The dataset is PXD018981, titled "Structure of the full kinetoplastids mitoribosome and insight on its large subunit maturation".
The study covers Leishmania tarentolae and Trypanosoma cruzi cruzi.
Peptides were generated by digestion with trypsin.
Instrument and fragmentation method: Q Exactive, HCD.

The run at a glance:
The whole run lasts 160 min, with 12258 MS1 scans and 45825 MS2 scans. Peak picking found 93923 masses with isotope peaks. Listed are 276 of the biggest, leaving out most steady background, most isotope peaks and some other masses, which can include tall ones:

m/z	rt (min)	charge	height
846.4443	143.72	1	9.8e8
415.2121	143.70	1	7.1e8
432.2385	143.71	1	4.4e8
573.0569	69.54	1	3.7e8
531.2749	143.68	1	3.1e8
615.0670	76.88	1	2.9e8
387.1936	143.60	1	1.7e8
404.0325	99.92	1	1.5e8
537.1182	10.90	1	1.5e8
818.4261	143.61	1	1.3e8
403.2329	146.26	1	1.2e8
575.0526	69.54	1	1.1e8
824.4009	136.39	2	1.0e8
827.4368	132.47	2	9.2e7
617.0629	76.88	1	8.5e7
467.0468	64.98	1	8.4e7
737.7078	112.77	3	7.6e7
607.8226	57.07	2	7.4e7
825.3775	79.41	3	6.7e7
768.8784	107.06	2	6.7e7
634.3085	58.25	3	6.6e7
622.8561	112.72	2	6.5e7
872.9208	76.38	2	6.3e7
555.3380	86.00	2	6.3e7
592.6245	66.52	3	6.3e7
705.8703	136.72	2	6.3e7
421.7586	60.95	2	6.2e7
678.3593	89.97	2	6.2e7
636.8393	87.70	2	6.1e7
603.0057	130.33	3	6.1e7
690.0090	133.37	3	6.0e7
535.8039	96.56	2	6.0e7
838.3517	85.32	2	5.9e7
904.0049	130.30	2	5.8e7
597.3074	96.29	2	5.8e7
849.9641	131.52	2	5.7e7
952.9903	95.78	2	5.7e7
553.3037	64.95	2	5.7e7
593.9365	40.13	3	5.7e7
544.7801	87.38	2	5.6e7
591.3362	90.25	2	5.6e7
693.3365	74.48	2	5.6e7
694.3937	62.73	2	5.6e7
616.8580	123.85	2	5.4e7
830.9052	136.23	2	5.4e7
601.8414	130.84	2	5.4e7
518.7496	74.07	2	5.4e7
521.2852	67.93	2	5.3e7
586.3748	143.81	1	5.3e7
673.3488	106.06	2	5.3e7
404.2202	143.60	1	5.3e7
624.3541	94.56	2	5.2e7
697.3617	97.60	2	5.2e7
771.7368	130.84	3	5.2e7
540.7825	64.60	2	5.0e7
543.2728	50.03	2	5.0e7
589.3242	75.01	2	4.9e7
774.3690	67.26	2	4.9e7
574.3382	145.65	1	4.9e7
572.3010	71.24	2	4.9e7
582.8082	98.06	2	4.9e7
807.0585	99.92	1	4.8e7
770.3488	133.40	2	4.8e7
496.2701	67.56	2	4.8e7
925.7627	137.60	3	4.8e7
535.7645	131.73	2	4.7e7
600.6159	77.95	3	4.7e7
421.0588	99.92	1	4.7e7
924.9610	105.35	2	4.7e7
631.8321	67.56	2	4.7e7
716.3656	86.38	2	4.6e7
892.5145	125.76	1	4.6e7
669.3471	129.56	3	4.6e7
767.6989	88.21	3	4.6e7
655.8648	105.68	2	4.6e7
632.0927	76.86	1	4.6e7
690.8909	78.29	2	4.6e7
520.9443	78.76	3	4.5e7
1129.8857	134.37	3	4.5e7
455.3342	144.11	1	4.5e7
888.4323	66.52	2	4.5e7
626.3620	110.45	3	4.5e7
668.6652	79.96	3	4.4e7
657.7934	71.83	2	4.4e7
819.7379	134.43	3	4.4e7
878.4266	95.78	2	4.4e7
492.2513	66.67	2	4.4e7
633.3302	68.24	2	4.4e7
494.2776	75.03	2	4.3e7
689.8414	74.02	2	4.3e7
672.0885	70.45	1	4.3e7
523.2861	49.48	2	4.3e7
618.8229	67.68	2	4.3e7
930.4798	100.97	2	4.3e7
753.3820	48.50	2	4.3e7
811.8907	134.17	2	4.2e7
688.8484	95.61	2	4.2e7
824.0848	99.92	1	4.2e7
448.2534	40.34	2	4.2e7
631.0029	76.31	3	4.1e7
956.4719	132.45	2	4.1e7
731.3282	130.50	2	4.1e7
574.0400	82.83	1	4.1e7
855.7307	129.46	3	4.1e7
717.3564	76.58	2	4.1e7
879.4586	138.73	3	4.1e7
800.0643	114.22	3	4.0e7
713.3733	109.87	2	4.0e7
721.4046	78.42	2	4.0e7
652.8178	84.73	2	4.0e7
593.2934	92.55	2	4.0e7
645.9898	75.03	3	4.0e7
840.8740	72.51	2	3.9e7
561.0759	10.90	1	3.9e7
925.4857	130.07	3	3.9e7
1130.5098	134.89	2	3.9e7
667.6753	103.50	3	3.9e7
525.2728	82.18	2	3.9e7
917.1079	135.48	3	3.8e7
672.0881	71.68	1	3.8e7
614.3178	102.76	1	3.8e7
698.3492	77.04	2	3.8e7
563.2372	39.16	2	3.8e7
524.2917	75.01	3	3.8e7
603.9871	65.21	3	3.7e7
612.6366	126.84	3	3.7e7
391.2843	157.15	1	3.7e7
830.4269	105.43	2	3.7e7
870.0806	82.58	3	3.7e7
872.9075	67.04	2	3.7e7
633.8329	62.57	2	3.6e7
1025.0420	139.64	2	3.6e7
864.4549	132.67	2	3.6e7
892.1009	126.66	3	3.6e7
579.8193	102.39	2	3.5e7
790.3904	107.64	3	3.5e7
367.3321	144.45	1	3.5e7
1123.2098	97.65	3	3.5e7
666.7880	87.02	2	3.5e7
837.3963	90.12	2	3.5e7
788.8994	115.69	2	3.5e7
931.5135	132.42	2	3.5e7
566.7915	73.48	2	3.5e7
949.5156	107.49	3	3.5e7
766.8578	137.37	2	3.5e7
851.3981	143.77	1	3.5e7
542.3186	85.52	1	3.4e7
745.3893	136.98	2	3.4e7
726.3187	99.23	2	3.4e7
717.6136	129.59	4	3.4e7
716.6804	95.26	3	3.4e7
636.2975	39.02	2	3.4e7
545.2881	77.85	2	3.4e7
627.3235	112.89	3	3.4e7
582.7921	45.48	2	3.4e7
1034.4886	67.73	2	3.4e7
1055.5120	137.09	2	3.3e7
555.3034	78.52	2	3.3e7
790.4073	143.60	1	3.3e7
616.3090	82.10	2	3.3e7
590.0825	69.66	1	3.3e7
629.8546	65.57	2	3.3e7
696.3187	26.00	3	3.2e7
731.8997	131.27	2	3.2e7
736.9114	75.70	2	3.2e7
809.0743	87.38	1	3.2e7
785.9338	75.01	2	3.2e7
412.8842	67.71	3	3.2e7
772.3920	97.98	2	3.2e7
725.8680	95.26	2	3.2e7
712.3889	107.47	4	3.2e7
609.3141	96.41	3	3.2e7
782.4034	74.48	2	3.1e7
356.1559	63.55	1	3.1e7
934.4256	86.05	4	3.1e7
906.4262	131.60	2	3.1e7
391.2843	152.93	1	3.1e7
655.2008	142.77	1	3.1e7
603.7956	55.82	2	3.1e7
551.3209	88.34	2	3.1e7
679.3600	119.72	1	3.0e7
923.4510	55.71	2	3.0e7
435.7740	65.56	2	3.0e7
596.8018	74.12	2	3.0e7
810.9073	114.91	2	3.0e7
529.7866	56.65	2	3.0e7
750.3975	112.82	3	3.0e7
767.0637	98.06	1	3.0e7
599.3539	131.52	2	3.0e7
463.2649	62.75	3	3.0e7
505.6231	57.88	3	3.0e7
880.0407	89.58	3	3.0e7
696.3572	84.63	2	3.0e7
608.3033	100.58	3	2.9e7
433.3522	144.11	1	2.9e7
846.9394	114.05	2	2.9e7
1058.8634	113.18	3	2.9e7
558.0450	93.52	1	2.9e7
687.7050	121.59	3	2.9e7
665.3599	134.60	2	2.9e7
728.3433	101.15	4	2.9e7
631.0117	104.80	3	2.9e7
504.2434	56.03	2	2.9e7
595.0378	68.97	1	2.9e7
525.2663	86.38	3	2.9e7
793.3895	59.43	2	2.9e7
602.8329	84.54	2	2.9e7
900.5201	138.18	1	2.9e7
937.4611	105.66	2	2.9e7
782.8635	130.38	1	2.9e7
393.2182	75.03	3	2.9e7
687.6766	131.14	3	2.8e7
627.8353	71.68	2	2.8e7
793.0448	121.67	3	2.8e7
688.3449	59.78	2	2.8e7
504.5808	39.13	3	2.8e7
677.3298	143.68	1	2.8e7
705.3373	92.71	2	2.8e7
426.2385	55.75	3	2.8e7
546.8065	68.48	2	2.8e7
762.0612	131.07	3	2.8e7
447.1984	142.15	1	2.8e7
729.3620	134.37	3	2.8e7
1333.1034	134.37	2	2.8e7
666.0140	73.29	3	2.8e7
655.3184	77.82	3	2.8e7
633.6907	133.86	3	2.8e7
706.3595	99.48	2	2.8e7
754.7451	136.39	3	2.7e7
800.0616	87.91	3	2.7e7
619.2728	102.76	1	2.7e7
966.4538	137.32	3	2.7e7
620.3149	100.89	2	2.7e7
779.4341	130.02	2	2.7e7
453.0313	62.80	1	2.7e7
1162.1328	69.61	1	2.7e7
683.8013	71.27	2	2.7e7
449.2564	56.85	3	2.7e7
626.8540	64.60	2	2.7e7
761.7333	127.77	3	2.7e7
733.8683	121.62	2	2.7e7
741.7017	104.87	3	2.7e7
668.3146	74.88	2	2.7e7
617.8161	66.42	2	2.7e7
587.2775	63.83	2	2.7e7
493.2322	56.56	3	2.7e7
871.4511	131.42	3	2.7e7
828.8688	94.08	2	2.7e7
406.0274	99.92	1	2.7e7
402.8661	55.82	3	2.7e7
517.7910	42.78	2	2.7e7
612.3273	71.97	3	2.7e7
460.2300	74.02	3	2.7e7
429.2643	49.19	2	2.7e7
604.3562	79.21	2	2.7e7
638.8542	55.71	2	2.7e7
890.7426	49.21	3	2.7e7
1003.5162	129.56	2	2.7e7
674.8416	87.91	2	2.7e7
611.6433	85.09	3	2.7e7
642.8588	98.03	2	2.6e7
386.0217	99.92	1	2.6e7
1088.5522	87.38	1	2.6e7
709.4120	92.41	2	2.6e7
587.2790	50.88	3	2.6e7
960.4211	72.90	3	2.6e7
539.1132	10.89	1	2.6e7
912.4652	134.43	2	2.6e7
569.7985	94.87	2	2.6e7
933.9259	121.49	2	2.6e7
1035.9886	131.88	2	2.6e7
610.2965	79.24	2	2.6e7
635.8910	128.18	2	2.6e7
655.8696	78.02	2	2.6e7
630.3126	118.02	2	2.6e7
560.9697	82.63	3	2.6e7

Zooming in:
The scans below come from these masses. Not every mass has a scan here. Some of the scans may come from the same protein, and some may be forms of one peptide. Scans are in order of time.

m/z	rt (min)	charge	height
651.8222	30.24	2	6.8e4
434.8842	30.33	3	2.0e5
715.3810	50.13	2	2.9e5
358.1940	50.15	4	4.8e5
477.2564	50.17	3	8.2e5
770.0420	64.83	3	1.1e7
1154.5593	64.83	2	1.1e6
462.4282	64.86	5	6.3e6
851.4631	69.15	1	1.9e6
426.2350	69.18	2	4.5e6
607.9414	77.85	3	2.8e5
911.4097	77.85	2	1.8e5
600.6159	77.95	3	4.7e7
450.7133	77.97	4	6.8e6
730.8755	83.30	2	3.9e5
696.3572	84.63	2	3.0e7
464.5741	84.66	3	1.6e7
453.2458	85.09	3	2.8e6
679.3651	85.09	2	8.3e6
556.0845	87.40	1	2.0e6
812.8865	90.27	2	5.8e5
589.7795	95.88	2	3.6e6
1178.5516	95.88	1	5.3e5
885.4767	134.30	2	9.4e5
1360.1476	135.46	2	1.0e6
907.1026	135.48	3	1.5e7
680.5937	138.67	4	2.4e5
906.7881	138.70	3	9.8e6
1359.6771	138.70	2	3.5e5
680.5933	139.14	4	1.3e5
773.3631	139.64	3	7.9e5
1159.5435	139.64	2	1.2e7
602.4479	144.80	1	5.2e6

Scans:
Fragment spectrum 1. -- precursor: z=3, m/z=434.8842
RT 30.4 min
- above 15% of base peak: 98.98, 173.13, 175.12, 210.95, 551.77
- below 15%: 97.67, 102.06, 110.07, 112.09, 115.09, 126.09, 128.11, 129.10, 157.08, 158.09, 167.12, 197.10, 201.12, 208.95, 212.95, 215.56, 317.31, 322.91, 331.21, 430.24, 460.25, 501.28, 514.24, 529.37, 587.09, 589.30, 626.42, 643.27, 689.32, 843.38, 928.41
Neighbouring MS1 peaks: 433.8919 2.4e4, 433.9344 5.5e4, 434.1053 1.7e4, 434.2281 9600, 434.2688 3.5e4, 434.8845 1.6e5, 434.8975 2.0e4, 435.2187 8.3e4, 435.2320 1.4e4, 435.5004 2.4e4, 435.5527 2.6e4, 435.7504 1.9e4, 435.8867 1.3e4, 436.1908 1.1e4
Top hit: SLGRQGDEEGVR [fairly high, 90%]
From: Uncharacterized protein (LtaPh_3007200, A0A640KLP6)
Identified fragments:
E immonium 102.06
R-17 immonium 112.09
y1-17 158.09
a2 173.13
y1 175.12
b2 201.12
y3 331.21
y4 460.25
y10^2 551.77
y5 589.30

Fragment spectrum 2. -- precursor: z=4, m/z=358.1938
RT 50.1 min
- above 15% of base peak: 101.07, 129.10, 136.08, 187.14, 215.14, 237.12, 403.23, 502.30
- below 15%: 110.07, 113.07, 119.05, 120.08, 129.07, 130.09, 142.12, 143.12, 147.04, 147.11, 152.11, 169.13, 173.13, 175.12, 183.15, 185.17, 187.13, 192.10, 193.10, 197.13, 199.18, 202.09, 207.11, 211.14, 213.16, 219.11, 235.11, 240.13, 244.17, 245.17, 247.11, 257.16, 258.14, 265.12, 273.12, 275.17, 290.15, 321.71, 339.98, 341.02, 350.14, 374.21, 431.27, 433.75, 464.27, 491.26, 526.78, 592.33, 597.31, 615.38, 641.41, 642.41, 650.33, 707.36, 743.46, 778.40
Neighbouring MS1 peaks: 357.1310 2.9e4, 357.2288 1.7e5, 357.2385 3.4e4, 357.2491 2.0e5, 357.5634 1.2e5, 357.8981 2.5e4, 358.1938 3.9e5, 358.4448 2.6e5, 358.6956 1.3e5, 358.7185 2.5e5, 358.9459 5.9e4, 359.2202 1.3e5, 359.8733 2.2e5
Top hit: ITYADLRGHGAQK [high, 99%]
From: Uncharacterized protein (LtaPh_3007200, A0A640KLP6)
Identified fragments:
Q immonium 101.07
H immonium 110.07
int(GA) 129.07
y1-18 129.10
y1-17 130.09
Y immonium 136.08
y1 147.11
a2 187.14
b2-18 197.13
int(YA-28) 207.11
b2 215.14
int(YA) 235.11
int(TY-28) 237.12
int(TY-18) 247.11
y2-18 257.16
y2-17 258.14
int(TY) 265.12
y2 275.17
int(YAD) 350.14
y4 403.23
y8^2 433.75
int(LRGH) 464.27
y9^2 491.26
y10^2 526.78
y6 597.31

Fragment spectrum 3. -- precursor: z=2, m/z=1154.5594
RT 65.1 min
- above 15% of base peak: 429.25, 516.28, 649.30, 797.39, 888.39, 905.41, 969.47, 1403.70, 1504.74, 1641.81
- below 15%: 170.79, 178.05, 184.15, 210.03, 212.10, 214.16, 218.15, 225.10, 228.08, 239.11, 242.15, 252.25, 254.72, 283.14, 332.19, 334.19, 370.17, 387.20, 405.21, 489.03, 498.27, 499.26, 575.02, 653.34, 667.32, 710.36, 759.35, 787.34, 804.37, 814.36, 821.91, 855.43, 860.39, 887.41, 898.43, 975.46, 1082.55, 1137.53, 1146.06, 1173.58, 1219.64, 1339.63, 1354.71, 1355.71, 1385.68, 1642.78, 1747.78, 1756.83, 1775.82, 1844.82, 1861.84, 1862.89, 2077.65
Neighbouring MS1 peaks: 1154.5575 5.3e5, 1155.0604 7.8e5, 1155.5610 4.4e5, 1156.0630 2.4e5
Top hit: QLYFDHTPSHLATSGHSPNAK [high, 99%]
From: Uncharacterized protein (LtaPh_3007200, A0A640KLP6)
Identified fragments:
int(PN) 212.10
a2 214.16
y2 218.15
int(SH) 225.10
int(HT) 239.11
b2 242.15
int(PNA) 283.14
y3 332.19
int(SPNA) 370.17
b3-18 387.20
b3 405.21
y4 429.25
y5-18 498.27
y5 516.28
b5-18 649.30
y6 653.34
y7 710.36
b6-17 787.34
y8 797.39
b6 804.37
b7-18 887.41
b7-17 888.39
y9 898.43
b7 905.41
y10 969.47
y11 1082.55
p-17^2 1146.06
b11 1339.63
y14-18 1385.68
y14 1403.70
y15 1504.74
y16 1641.81
y17 1756.83
b16-17 1775.82
b17-18 1861.84

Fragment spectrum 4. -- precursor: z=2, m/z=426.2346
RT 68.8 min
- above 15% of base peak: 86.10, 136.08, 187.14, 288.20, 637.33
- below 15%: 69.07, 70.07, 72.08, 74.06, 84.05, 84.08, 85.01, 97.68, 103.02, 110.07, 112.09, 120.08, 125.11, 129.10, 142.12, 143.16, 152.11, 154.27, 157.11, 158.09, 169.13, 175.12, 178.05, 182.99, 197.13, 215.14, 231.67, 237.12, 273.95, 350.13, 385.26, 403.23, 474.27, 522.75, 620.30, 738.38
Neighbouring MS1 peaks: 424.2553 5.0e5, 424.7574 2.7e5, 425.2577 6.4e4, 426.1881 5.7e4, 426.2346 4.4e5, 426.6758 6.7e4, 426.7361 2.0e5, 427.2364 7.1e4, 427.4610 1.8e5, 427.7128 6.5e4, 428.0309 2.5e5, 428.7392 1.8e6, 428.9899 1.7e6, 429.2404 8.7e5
Top hit: ITYADLR [high, 99%]
From: Uncharacterized protein (LtaPh_3007200, A0A640KLP6)
Identified fragments:
T immonium 74.06
L/I immonium 86.10
R-17 immonium 112.09
Y immonium 136.08
y1-18 157.11
y1-17 158.09
y1 175.12
a2 187.14
b2-18 197.13
b2 215.14
y2 288.20
int(YAD) 350.13
y3 403.23
y4 474.27
y5-17 620.30
y5 637.33
y6 738.38

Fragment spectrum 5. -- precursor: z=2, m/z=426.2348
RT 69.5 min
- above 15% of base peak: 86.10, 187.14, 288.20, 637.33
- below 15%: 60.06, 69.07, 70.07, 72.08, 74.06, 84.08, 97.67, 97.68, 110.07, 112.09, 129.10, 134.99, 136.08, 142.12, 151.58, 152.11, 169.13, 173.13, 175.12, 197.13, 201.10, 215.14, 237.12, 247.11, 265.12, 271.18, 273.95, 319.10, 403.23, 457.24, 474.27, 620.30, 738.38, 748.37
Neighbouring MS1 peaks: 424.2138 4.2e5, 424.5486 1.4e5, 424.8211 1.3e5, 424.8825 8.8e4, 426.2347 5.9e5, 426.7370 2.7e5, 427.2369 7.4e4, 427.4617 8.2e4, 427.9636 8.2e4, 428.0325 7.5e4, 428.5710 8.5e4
Same precursor as scan 4. Recurring here: scan 4's b2, y1, y2, y3, y4, y5 and y6.
Top hit: ITYADLR [high, 99%]
From: Uncharacterized protein (LtaPh_3007200, A0A640KLP6)
Identified fragments:
T immonium 74.06
L/I immonium 86.10
R-17 immonium 112.09
Y immonium 136.08
y1 175.12
a2 187.14
b2-18 197.13
b2 215.14
int(TY-28) 237.12
int(TY-18) 247.11
int(TY) 265.12
y2-17 271.18
y2 288.20
y3 403.23
y4-17 457.24
y4 474.27
y5-17 620.30
y5 637.33
y6 738.38

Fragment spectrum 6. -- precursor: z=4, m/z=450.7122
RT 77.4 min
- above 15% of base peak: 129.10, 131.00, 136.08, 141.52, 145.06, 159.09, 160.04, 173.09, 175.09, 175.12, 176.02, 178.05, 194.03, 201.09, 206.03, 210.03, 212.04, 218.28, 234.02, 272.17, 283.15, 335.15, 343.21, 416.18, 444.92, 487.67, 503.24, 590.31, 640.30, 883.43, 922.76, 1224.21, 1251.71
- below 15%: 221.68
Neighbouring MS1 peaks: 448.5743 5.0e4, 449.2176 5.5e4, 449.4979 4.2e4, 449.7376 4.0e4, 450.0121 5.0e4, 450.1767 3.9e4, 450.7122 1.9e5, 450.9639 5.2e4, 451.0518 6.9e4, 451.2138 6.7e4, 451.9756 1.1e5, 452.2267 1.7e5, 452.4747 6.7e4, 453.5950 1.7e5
Top hit: SGAEAMALWDKHC[Carbamidomethyl]APR [high, 99%]
From: Uncharacterized protein (LtaPh_3007200, A0A640KLP6)
Identified fragments:
b2 145.06
W immonium 159.09
y1 175.12
y2 272.17
y3 343.21
b5 416.18
y4 503.24
y5 640.30
y7 883.43

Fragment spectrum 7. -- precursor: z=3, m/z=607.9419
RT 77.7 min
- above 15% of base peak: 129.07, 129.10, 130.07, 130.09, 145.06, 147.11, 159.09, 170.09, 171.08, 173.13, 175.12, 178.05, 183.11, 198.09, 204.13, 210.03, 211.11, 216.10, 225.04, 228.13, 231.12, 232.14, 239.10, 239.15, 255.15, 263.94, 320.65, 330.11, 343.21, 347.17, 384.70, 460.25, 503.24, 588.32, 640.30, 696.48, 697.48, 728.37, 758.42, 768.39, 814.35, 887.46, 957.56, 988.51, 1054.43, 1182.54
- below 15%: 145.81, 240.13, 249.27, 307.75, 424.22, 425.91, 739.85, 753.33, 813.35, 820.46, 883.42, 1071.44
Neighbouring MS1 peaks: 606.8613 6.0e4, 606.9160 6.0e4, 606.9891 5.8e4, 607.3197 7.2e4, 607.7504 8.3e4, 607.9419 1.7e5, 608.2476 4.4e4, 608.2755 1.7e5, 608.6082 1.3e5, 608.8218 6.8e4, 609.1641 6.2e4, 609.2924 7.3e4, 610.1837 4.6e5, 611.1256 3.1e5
Relative to scan 6, the neutral mass is about 21.98 Da heavier. Shared peaks include scan 6's b2, y1, y3, y4, y5 and y7.
Top hit: SGAEAMALWDKHC[Carbamidomethyl]APR and a sodium ion in place of a proton (+21.982 Da), position not fixed by the fragments [fairly high, 90%]
From: Uncharacterized protein (LtaPh_3007200, A0A640KLP6)
Identified fragments:
b2 145.06
W immonium 159.09
y1 175.12
b3-18 198.09
b3 216.10
y2-17 255.15
y5^2 320.65
y3 343.21
y6^2 384.70
y4 503.24
y5 640.30
y6 768.39
y7 883.42
b10 1054.43

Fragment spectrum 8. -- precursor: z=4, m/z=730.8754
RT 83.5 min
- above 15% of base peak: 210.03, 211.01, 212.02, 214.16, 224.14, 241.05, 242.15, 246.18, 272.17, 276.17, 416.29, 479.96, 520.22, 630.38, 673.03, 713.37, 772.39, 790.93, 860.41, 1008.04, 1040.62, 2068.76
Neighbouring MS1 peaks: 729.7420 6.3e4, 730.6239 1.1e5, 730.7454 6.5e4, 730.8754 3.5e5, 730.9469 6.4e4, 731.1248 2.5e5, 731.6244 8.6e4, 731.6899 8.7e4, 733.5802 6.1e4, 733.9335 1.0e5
Top hit: QLYFDHTPSHLATSGHSPNAKVDGIVK via the M+1 peak [fairly high, 90%]
From: Uncharacterized protein (LtaPh_3007200, A0A640KLP6)
Identified fragments:
a2 214.16
b2-18 224.14
b2 242.15
y2 246.18
y4 416.29
y6 630.38
y16^2 790.93
y20^2 1008.04
y10 1040.62

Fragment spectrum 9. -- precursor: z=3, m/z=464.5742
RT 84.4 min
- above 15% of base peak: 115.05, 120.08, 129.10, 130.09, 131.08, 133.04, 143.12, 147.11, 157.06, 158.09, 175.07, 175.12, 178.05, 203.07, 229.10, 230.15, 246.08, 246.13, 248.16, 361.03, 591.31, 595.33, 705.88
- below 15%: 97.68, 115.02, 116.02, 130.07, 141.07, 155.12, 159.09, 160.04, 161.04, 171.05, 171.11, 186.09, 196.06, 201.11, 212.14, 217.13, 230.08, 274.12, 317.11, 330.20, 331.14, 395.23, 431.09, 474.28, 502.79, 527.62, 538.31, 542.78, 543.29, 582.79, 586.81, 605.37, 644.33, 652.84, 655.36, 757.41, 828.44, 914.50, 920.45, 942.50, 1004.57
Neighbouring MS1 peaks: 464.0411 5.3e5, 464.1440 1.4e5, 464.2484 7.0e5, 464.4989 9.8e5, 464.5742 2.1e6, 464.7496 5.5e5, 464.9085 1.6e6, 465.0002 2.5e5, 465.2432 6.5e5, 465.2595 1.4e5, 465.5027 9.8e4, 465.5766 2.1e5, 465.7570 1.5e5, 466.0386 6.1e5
Top hit: SDNAGWRPIFTK [high, 99%]
From: Uncharacterized protein (LtaPh_3007200, A0A640KLP6)
Identified fragments:
F immonium 120.08
y1-18 129.10
y1-17 130.09
y1 147.11
W immonium 159.09
a2 175.07
b2 203.07
y2-18 230.15
y2 248.16
b3 317.11
y3 395.23
y7^2 474.28
y8^2 502.79
y9^2 538.31
y10-17^2 586.81
y10^2 595.33
y5 605.37
y11-17^2 644.33
y11^2 652.84
y8 1004.57

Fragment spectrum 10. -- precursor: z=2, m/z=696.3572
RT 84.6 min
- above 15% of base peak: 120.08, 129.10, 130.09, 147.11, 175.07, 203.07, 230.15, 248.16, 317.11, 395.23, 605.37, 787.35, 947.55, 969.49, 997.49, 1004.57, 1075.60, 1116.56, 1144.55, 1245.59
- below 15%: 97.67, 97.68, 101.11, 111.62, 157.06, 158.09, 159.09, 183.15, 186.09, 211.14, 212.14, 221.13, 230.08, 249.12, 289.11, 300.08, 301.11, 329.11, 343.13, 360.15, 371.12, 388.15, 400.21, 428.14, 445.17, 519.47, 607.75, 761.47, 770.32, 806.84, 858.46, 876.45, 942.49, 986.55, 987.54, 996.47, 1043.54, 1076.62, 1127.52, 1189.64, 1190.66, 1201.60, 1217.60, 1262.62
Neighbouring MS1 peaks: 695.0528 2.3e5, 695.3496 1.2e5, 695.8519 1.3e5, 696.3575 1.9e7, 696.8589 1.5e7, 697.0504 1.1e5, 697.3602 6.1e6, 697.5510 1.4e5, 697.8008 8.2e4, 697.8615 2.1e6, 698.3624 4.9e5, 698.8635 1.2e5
Same neutral mass as scan 9, at another charge and at about the same time. Shared peaks include scan 9's b2, b3, y1, y2, y3, y5 and y8.
Top hit: SDNAGWRPIFTK [high, 99%]
From: Uncharacterized protein (LtaPh_3007200, A0A640KLP6)
Identified fragments:
K immonium 101.11
F immonium 120.08
y1-18 129.10
y1-17 130.09
y1 147.11
int(NA-28) 158.09
W immonium 159.09
a2 175.07
int(PI-28) 183.15
int(NA) 186.09
b2 203.07
int(PI) 211.14
int(FT-28) 221.13
int(DN) 230.08
y2-18 230.15
y2 248.16
int(FT) 249.12
a3 289.11
b3-17 300.08
b3 317.11
a4 360.15
b4-17 371.12
b4 388.15
y3 395.23
int(GWR) 400.21
b5-17 428.14
b5 445.17
y5 605.37
y6 761.47
b7-17 770.32
b7 787.35
y7 947.55
a9 969.49
y8-18 986.55
y8-17 987.54
b9 997.49
y8 1004.57
y9 1075.60
a10 1116.56
b10-17 1127.52
b10 1144.55
b11 1245.59

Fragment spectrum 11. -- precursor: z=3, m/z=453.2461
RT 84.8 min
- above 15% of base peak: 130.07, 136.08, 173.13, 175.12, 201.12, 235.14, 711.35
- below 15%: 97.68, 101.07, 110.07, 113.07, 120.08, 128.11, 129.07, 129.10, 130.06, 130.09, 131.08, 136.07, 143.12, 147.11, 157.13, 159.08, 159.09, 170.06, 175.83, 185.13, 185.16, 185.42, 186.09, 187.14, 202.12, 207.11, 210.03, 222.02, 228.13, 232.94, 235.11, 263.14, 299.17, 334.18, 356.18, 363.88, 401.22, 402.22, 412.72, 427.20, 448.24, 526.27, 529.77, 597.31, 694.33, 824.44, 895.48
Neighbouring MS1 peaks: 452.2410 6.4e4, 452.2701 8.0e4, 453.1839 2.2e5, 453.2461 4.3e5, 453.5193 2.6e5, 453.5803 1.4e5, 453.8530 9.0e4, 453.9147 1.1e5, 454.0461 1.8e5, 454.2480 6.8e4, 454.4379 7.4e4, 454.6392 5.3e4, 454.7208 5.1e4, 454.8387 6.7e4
Top hit: SLVYALNAVHDR [high, 99%]
From: Uncharacterized protein (LtaPh_3007200, A0A640KLP6)
Identified fragments:
H immonium 110.07
Y immonium 136.08
int(AL-28) 157.13
a2 173.13
y1 175.12
int(AL) 185.13
int(NA) 186.09
b2 201.12
b2 isotope 202.12
int(YA-28) 207.11
int(LN) 228.13
int(YA) 235.11
int(VY-28) 235.14
int(VY) 263.14
int(ALN) 299.17
int(VYA) 334.18
y6^2 356.18
y7^2 412.72
y3 427.20
y8^2 448.24
y4 526.27
y9^2 529.77
y5 597.31
y6-17 694.33
y6 711.35
y7 824.44
y8 895.48

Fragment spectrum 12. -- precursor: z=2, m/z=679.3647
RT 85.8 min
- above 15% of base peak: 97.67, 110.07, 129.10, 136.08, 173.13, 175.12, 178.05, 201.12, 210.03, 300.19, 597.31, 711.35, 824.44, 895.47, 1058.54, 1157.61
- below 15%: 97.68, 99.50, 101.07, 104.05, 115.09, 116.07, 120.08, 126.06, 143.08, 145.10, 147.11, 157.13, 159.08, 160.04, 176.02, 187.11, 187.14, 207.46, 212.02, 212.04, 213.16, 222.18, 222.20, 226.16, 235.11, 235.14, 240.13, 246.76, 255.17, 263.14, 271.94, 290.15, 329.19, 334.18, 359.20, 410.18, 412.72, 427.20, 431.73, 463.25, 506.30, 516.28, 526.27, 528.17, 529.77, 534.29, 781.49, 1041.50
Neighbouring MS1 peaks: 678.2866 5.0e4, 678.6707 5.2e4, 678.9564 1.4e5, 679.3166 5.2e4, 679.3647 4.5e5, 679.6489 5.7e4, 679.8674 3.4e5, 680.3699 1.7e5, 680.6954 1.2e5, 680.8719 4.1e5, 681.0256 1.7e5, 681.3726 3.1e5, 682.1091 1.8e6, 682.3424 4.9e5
Same neutral mass as scan 11, in a different charge state. Recurring here: scan 11's y3, y4, y5, y6, y7, y7^2, y8 and y9^2.
Top hit: SLVYALNAVHDR [high, 99%]
From: Uncharacterized protein (LtaPh_3007200, A0A640KLP6)
Identified fragments:
H immonium 110.07
Y immonium 136.08
a2 173.13
y1 175.12
b2 201.12
int(YA) 235.11
int(VY-28) 235.14
int(VY) 263.14
y2 290.15
b3 300.19
int(VYA) 334.18
y3-17 410.18
y7^2 412.72
y3 427.20
b4 463.25
a5 506.30
b5-18 516.28
y4 526.27
y9^2 529.77
b5 534.29
y5 597.31
y6 711.35
y7 824.44
y8 895.47
y9-17 1041.50
y9 1058.54
y10 1157.61

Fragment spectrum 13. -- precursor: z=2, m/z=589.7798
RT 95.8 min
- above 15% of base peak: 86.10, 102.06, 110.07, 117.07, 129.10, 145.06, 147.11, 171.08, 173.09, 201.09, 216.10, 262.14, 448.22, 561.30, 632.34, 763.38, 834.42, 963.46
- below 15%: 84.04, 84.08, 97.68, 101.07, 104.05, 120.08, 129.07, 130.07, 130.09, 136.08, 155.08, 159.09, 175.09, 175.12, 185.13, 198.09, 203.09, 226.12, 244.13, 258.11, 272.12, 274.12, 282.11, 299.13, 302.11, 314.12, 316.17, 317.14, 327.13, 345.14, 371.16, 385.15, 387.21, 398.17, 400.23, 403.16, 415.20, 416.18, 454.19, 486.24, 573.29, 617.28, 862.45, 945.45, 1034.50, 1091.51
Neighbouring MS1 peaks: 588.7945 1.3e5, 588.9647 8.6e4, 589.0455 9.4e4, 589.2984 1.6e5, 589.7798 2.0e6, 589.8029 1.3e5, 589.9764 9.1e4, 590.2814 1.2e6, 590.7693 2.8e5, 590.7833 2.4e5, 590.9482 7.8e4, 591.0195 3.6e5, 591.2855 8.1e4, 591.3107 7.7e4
Top hit: SGAEAMALWDK [high, 99%]
From: Uncharacterized protein (LtaPh_3007200, A0A640KLP6)
Identified fragments:
E-18 immonium 84.04
K-17 immonium 84.08
L/I immonium 86.10
int(GA-28) 101.07
E immonium 102.06
M immonium 104.05
a2 117.07
int(GA) 129.07
y1-18 129.10
y1-17 130.09
b2 145.06
y1 147.11
W immonium 159.09
int(AE-28) 173.09
int(AM-28) 175.09
int(AL) 185.13
b3-18 198.09
int(AE) 201.09
int(AM) 203.09
b3 216.10
y2-18 244.13
int(GAE) 258.11
y2 262.14
int(AEA) 272.12
int(AMA) 274.12
int(WD) 302.11
int(MAL) 316.17
a4 317.14
b4-18 327.13
b4 345.14
int(AMAL) 387.21
b5-18 398.17
int(AEAM) 403.16
int(LWD) 415.20
b5 416.18
y3 448.22
int(ALWD) 486.24
y4 561.30
y5 632.34
y6 763.38
y7 834.42
y8-18 945.45
y8 963.46
y9 1034.50
y10 1091.51

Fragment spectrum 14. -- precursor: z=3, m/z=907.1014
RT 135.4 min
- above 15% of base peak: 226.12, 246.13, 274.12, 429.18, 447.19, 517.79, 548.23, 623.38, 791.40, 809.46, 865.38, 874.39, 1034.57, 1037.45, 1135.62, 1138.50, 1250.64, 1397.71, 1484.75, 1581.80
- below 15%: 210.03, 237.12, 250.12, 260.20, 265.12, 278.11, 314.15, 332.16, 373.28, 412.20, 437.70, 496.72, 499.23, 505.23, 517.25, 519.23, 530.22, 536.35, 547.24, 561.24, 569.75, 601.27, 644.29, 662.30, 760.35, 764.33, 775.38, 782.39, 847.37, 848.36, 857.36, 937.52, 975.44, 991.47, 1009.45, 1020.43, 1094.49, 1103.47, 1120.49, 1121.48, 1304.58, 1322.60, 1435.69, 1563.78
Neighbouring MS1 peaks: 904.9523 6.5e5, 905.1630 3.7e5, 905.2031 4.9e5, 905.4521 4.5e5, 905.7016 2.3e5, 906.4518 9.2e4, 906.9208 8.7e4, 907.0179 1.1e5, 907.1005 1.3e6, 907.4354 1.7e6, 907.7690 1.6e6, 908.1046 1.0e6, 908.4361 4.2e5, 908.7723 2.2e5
Top hit: C[Carbamidomethyl]LKDGWNYTPSFDTPQWSYLLK [high, 99%]
From: Uncharacterized protein (LtaPh_3007200, A0A640KLP6)
Identified fragments:
int(PQ) 226.12
int(YT-28) 237.12
a2 246.13
b4-18^2 250.12
y2 260.20
int(YT) 265.12
b2 274.12
int(NY) 278.11
int(PSF-18) 314.15
int(PSF) 332.16
y3 373.28
int(PQW) 412.20
b7-17^2 429.18
b7^2 437.70
int(PSFD) 447.19
b4-18 499.23
b4 517.25
y8^2 517.79
b8^2 519.23
y4 536.35
int(PSFDT) 548.23
b9-17^2 561.24
b9^2 569.75
y5 623.38
int(PQWSY) 662.30
b6 760.35
int(PQWSYL) 775.38
y13-18^2 782.39
y13^2 791.40
y6 809.46
b7-17 857.36
b7 874.39
y7 937.52
b8-17 1020.43
y8 1034.57
b8 1037.45
b9-18 1120.49
b9-17 1121.48
y9 1135.62
b9 1138.50
y10 1250.64
b11-18 1304.58
b11 1322.60
y11 1397.71
y12 1484.75
y13-18 1563.78
y13 1581.80

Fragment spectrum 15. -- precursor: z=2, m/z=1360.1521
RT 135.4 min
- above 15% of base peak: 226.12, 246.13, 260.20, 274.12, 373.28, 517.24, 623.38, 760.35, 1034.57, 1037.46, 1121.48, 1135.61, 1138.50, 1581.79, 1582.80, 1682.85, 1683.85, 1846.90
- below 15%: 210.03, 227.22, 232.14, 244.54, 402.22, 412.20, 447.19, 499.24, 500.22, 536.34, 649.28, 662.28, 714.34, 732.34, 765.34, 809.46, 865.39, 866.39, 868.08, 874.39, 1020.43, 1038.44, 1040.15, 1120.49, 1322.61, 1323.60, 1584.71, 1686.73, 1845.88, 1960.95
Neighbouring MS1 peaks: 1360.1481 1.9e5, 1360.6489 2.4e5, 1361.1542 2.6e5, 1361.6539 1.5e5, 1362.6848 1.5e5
Same neutral mass as scan 14, at another charge and at about the same time. Shared peaks include that scan's y2, y3, y4, y5, y6, y8, y9 and y13.
Top hit: C[Carbamidomethyl]LKDGWNYTPSFDTPQWSYLLK [high, 99%]
From: Uncharacterized protein (LtaPh_3007200, A0A640KLP6)
Identified fragments:
int(PQ) 226.12
a2 246.13
y2 260.20
b2 274.12
y3 373.28
b3 402.22
int(PQW) 412.20
int(PSFD) 447.19
b4-18 499.24
b4-17 500.22
b4 517.24
y4 536.34
y5 623.38
b6 760.35
y6 809.46
b7 874.39
b8-17 1020.43
y8 1034.57
b8 1037.46
b9-18 1120.49
b9-17 1121.48
y9 1135.61
b9 1138.50
y13 1581.79
y14 1682.85
y14 isotope 1683.85
y15 1845.88
y15 isotope 1846.90

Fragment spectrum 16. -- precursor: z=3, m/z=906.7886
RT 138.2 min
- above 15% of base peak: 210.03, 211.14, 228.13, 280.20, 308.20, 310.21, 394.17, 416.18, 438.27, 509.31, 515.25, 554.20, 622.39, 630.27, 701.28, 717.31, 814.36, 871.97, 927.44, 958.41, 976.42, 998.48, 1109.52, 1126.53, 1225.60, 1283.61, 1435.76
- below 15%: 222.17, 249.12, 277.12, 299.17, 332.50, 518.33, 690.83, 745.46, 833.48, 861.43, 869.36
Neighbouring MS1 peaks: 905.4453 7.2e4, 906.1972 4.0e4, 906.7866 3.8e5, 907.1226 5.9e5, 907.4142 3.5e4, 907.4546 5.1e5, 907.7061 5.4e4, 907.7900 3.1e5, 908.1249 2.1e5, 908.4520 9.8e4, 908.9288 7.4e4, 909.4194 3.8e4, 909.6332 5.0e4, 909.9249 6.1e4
Top hit: FMHVDSTSAPPLPLVQAILFC[Carbamidomethyl]C[Carbamidomethyl]SK [high, 99%]
From: Uncharacterized protein (LtaPh_3007200, A0A640KLP6)
Identified fragments:
int(PL) 211.14
int(VQ) 228.13
b4-18^2 249.12
int(VQA) 299.17
int(PPL) 308.20
int(PLV) 310.21
y3 394.17
b3 416.18
int(PLVQ) 438.27
int(PLVQA) 509.31
b4 515.25
int(PPLPL) 518.33
y4 554.20
int(PLVQAI) 622.39
b5 630.27
b13^2 690.83
y5 701.28
b6 717.31
y6 814.36
y15^2 871.97
y7 927.44
b9-18 958.41
b9 976.42
y8 998.48
y9-17 1109.52
y9 1126.53
y10 1225.60
b12 1283.61
y12 1435.76

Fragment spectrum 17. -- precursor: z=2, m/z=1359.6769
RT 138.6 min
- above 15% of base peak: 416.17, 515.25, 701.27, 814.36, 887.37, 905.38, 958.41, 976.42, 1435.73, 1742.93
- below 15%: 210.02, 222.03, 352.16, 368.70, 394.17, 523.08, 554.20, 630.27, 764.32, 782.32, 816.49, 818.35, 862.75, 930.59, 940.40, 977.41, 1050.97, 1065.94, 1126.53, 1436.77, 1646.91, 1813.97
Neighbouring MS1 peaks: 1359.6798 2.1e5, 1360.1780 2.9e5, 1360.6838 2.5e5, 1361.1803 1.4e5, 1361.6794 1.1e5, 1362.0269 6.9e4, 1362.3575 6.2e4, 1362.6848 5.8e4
Same neutral mass as scan 16, in a different charge state and at about the same time. Shared peaks include that scan's b5, b9, y3, y4, y5, y6, y9 and y12.
Top hit: FMHVDSTSAPPLPLVQAILFC[Carbamidomethyl]C[Carbamidomethyl]SK [high, 99%]
From: Uncharacterized protein (LtaPh_3007200, A0A640KLP6)
Identified fragments:
int(HVD) 352.16
y3 394.17
b3 416.17
b4 515.25
y4 554.20
b5 630.27
y5 701.27
y6 814.36
b7 818.35
b8-18 887.37
b8 905.38
b9-18 958.41
b9 976.42
y9 1126.53
y12 1435.73
y15 1742.93
y16 1813.97

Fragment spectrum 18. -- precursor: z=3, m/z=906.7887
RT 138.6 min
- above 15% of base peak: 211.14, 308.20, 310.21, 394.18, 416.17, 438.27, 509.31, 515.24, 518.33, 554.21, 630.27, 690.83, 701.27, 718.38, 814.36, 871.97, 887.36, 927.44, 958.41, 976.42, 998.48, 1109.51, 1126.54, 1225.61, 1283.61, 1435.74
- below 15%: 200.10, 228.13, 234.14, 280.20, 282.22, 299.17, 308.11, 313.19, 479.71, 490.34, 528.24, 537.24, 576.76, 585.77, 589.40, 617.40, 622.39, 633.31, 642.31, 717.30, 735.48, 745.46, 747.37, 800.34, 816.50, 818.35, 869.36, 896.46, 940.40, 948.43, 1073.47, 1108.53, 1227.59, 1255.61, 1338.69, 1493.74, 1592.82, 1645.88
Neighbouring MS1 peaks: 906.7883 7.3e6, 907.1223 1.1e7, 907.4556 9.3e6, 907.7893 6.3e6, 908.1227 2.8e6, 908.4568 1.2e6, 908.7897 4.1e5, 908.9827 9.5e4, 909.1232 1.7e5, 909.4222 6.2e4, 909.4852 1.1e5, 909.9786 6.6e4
The same precursor as scan 16 and at about the same time. The peaks in common include scan 16's y5, y6, y7, y8, y9, y10, y12 and y15^2.
Top hit: FMHVDSTSAPPLPLVQAILFC[Carbamidomethyl]C[Carbamidomethyl]SK [high, 99%]
From: Uncharacterized protein (LtaPh_3007200, A0A640KLP6)
Identified fragments:
int(QA) 200.10
int(PL) 211.14
int(VQ) 228.13
y2 234.14
int(VQA) 299.17
int(FC[Carbamidomethyl]) 308.11
int(PPL) 308.20
int(PLV) 310.21
int(QAI) 313.19
y3 394.18
b3 416.17
int(PLVQ) 438.27
b9-18^2 479.71
int(PLVQA) 509.31
b4 515.24
int(PPLPL) 518.33
b10-18^2 528.24
b10^2 537.24
y4 554.21
b11-18^2 576.76
b11^2 585.77
int(PPLPLV) 617.40
int(PLVQAI) 622.39
b5 630.27
b12-18^2 633.31
b12^2 642.31
b13^2 690.83
y5 701.27
b6 717.30
y12^2 718.38
b14^2 747.37
b7-18 800.34
y6 814.36
b7 818.35
y15^2 871.97
b17^2 896.46
y7 927.44
a9 948.43
b9-18 958.41
b9 976.42
y8 998.48
b10 1073.47
y9-18 1108.53
y9-17 1109.51
y9 1126.54
y10 1225.61
a12 1255.61
b12 1283.61
y11 1338.69
y12 1435.74
b14 1493.74
b15 1592.82
y14 1645.88

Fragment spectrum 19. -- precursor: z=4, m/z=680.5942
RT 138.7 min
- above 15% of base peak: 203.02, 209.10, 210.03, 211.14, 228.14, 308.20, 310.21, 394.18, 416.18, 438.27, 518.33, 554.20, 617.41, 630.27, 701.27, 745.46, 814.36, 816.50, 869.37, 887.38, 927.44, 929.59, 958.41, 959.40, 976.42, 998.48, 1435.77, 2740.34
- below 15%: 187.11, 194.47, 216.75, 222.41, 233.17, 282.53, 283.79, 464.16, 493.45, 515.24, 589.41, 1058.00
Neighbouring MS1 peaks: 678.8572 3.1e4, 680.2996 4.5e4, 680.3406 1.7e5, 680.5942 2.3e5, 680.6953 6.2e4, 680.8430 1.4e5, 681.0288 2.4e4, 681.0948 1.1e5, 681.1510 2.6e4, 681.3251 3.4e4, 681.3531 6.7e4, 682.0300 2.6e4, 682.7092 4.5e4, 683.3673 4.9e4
Top hit: FMHVDSTSAPPLPLVQAILFC[Carbamidomethyl]C[Carbamidomethyl]SK via the M+1 peak [fairly high, 90%]
From: Uncharacterized protein (LtaPh_3007200, A0A640KLP6)
Identified fragments:
int(PL) 211.14
int(VQ) 228.14
int(PPL) 308.20
int(PLV) 310.21
y3 394.18
b3 416.18
int(PLVQ) 438.27
b4 515.24
int(PPLPL) 518.33
y4 554.20
int(PPLPLV) 617.41
b5 630.27
y5 701.27
y6 814.36
b8-18 887.38
y7 927.44
b9-18 958.41
b9 976.42
y8 998.48

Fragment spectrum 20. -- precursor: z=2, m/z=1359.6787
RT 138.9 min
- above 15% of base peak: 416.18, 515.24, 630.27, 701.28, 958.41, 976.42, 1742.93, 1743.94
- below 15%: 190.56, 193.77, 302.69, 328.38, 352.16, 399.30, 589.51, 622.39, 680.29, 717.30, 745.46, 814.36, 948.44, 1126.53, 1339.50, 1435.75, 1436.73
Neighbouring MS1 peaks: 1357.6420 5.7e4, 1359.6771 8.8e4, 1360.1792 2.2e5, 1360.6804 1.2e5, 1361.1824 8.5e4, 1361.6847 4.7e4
The same neutral mass as scan 16, in a different charge state. Recurring here: scan 16's b4, b5, b6, b9, y5, y6, y9 and y12.
Top hit: FMHVDSTSAPPLPLVQAILFC[Carbamidomethyl]C[Carbamidomethyl]SK [fairly high, 90%]
From: Uncharacterized protein (LtaPh_3007200, A0A640KLP6)
Identified fragments:
int(HVD) 352.16
b3 416.18
b4 515.24
int(PLVQAI) 622.39
b5 630.27
y5 701.28
b6 717.30
y6 814.36
b9-18 958.41
b9 976.42
y9 1126.53
y12 1435.75
y15 1742.93
y15 isotope 1743.94

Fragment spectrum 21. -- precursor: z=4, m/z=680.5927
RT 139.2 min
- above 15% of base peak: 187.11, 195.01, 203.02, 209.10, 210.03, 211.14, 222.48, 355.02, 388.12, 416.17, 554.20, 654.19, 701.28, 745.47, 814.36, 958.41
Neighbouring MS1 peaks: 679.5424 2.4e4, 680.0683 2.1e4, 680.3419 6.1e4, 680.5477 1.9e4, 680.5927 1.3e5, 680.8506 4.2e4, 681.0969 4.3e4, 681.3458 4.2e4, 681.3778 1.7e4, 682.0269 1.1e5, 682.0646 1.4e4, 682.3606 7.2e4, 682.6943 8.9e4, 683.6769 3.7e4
Top hit: FMHVDSTSAPPLPLVQAILFC[Carbamidomethyl]C[Carbamidomethyl]SK via the M+1 peak [low, 60%]; anything else [low, 40%]
From: Uncharacterized protein (LtaPh_3007200, A0A640KLP6), if the peptide is right
Identified fragments:
b3 416.17
y4 554.20
y5 701.28
y6 814.36
b9-18 958.41

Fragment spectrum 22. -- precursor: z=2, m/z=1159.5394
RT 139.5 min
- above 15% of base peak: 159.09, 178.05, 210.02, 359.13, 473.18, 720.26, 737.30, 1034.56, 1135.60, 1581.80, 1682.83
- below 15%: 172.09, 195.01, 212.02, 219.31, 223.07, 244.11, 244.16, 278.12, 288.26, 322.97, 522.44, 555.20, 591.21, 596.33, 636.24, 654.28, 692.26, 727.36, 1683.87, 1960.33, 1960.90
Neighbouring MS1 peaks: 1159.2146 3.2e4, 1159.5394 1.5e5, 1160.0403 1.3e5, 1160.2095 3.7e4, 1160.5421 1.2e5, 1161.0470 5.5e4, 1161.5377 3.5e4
Relative to scan 14, the neutral mass is about 401.22 Da lighter. Recurring here: that scan's y8, y9 and y13. Moved by the same mass: scan 14's b6 to 359.13 (b3 here), b7 to 473.18 (b4 here), b8 to 636.24 (b5 here), b9 to 737.30 (b6 here).
Top hit: DGWNYTPSFDTPQWSYLLK [fairly high, 90%]
From: Uncharacterized protein (LtaPh_3007200, A0A640KLP6)
Identified fragments:
W immonium 159.09
int(GW) 244.11
int(NY) 278.12
b3 359.13
b4 473.18
b5 636.24
b6-17 720.26
b6 737.30
y8 1034.56
y9 1135.60
y13 1581.80
y14 1682.83

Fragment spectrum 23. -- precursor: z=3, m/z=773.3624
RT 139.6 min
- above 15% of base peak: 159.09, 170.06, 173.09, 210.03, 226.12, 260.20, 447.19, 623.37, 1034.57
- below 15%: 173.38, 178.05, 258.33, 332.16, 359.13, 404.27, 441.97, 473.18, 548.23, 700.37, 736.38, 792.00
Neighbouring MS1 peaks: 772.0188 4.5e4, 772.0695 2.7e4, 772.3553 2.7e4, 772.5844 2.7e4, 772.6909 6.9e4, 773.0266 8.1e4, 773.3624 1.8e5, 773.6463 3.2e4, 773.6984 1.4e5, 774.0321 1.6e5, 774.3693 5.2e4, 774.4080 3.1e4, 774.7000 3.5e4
The same neutral mass as scan 22, in a different charge state and at about the same time. Recurring here: scan 22's b3, b4 and y8.
Top hit: DGWNYTPSFDTPQWSYLLK [fairly high, 90%]
From: Uncharacterized protein (LtaPh_3007200, A0A640KLP6)
Identified fragments:
W immonium 159.09
int(PQ) 226.12
y2 260.20
int(PSF) 332.16
b3 359.13
b4 473.18
int(PSFDT) 548.23
y5 623.37
y8 1034.57

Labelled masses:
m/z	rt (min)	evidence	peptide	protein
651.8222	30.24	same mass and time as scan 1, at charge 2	SLGRQGDEEGVR	Uncharacterized protein (A0A640KLP6)
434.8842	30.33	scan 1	SLGRQGDEEGVR	Uncharacterized protein (A0A640KLP6)
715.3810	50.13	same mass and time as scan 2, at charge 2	ITYADLRGHGAQK	Uncharacterized protein (A0A640KLP6)
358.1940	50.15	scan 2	ITYADLRGHGAQK	Uncharacterized protein (A0A640KLP6)
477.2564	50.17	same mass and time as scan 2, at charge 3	ITYADLRGHGAQK	Uncharacterized protein (A0A640KLP6)
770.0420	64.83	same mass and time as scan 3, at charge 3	QLYFDHTPSHLATSGHSPNAK	Uncharacterized protein (A0A640KLP6)
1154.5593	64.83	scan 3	QLYFDHTPSHLATSGHSPNAK	Uncharacterized protein (A0A640KLP6)
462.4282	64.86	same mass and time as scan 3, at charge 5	QLYFDHTPSHLATSGHSPNAK	Uncharacterized protein (A0A640KLP6)
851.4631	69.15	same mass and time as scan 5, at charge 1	ITYADLR	Uncharacterized protein (A0A640KLP6)
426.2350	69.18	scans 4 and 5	ITYADLR	Uncharacterized protein (A0A640KLP6)
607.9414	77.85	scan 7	SGAEAMALWDKHC[Carbamidomethyl]APR with a sodium ion in place of a proton (+21.982 Da) (unlocalised)	Uncharacterized protein (A0A640KLP6)
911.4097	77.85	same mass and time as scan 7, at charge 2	SGAEAMALWDKHC[Carbamidomethyl]APR, carrying a sodium ion in place of a proton (+21.982 Da) at an undetermined site	Uncharacterized protein (A0A640KLP6)
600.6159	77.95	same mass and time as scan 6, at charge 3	SGAEAMALWDKHC[Carbamidomethyl]APR	Uncharacterized protein (A0A640KLP6)
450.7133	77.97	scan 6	SGAEAMALWDKHC[Carbamidomethyl]APR	Uncharacterized protein (A0A640KLP6)
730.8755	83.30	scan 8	QLYFDHTPSHLATSGHSPNAKVDGIVK via the M+1 peak	Uncharacterized protein (A0A640KLP6)
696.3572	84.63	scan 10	SDNAGWRPIFTK	Uncharacterized protein (A0A640KLP6)
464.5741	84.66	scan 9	SDNAGWRPIFTK	Uncharacterized protein (A0A640KLP6)
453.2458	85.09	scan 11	SLVYALNAVHDR	Uncharacterized protein (A0A640KLP6)
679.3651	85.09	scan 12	SLVYALNAVHDR	Uncharacterized protein (A0A640KLP6)
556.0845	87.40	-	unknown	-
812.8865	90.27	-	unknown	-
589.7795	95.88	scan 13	SGAEAMALWDK	Uncharacterized protein (A0A640KLP6)
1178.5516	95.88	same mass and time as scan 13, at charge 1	SGAEAMALWDK	Uncharacterized protein (A0A640KLP6)
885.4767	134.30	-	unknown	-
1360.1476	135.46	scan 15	C[Carbamidomethyl]LKDGWNYTPSFDTPQWSYLLK	Uncharacterized protein (A0A640KLP6)
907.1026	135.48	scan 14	C[Carbamidomethyl]LKDGWNYTPSFDTPQWSYLLK	Uncharacterized protein (A0A640KLP6)
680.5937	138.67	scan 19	FMHVDSTSAPPLPLVQAILFC[Carbamidomethyl]C[Carbamidomethyl]SK via the M+1 peak	Uncharacterized protein (A0A640KLP6)
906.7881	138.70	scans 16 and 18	FMHVDSTSAPPLPLVQAILFC[Carbamidomethyl]C[Carbamidomethyl]SK	Uncharacterized protein (A0A640KLP6)
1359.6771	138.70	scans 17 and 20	FMHVDSTSAPPLPLVQAILFC[Carbamidomethyl]C[Carbamidomethyl]SK	Uncharacterized protein (A0A640KLP6)
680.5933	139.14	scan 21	FMHVDSTSAPPLPLVQAILFC[Carbamidomethyl]C[Carbamidomethyl]SK via the M+1 peak (uncertain)	Uncharacterized protein (A0A640KLP6), if the peptide is right
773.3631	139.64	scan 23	DGWNYTPSFDTPQWSYLLK	Uncharacterized protein (A0A640KLP6)
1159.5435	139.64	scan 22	DGWNYTPSFDTPQWSYLLK	Uncharacterized protein (A0A640KLP6)
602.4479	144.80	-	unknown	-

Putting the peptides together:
- Scans 1, 2, 3, 4, 5, 6, 7, 8, 9, 10, 11, 12, 13, 14, 15, 16, 17, 18, 19, 20, 22 and 23: 12 peptides of Uncharacterized protein (LtaPh_3007200, A0A640KLP6). These scans cover residues 133-218, 238-249, 272-284 and 315-341 of its 397 residues. Scan 21 may belong here too.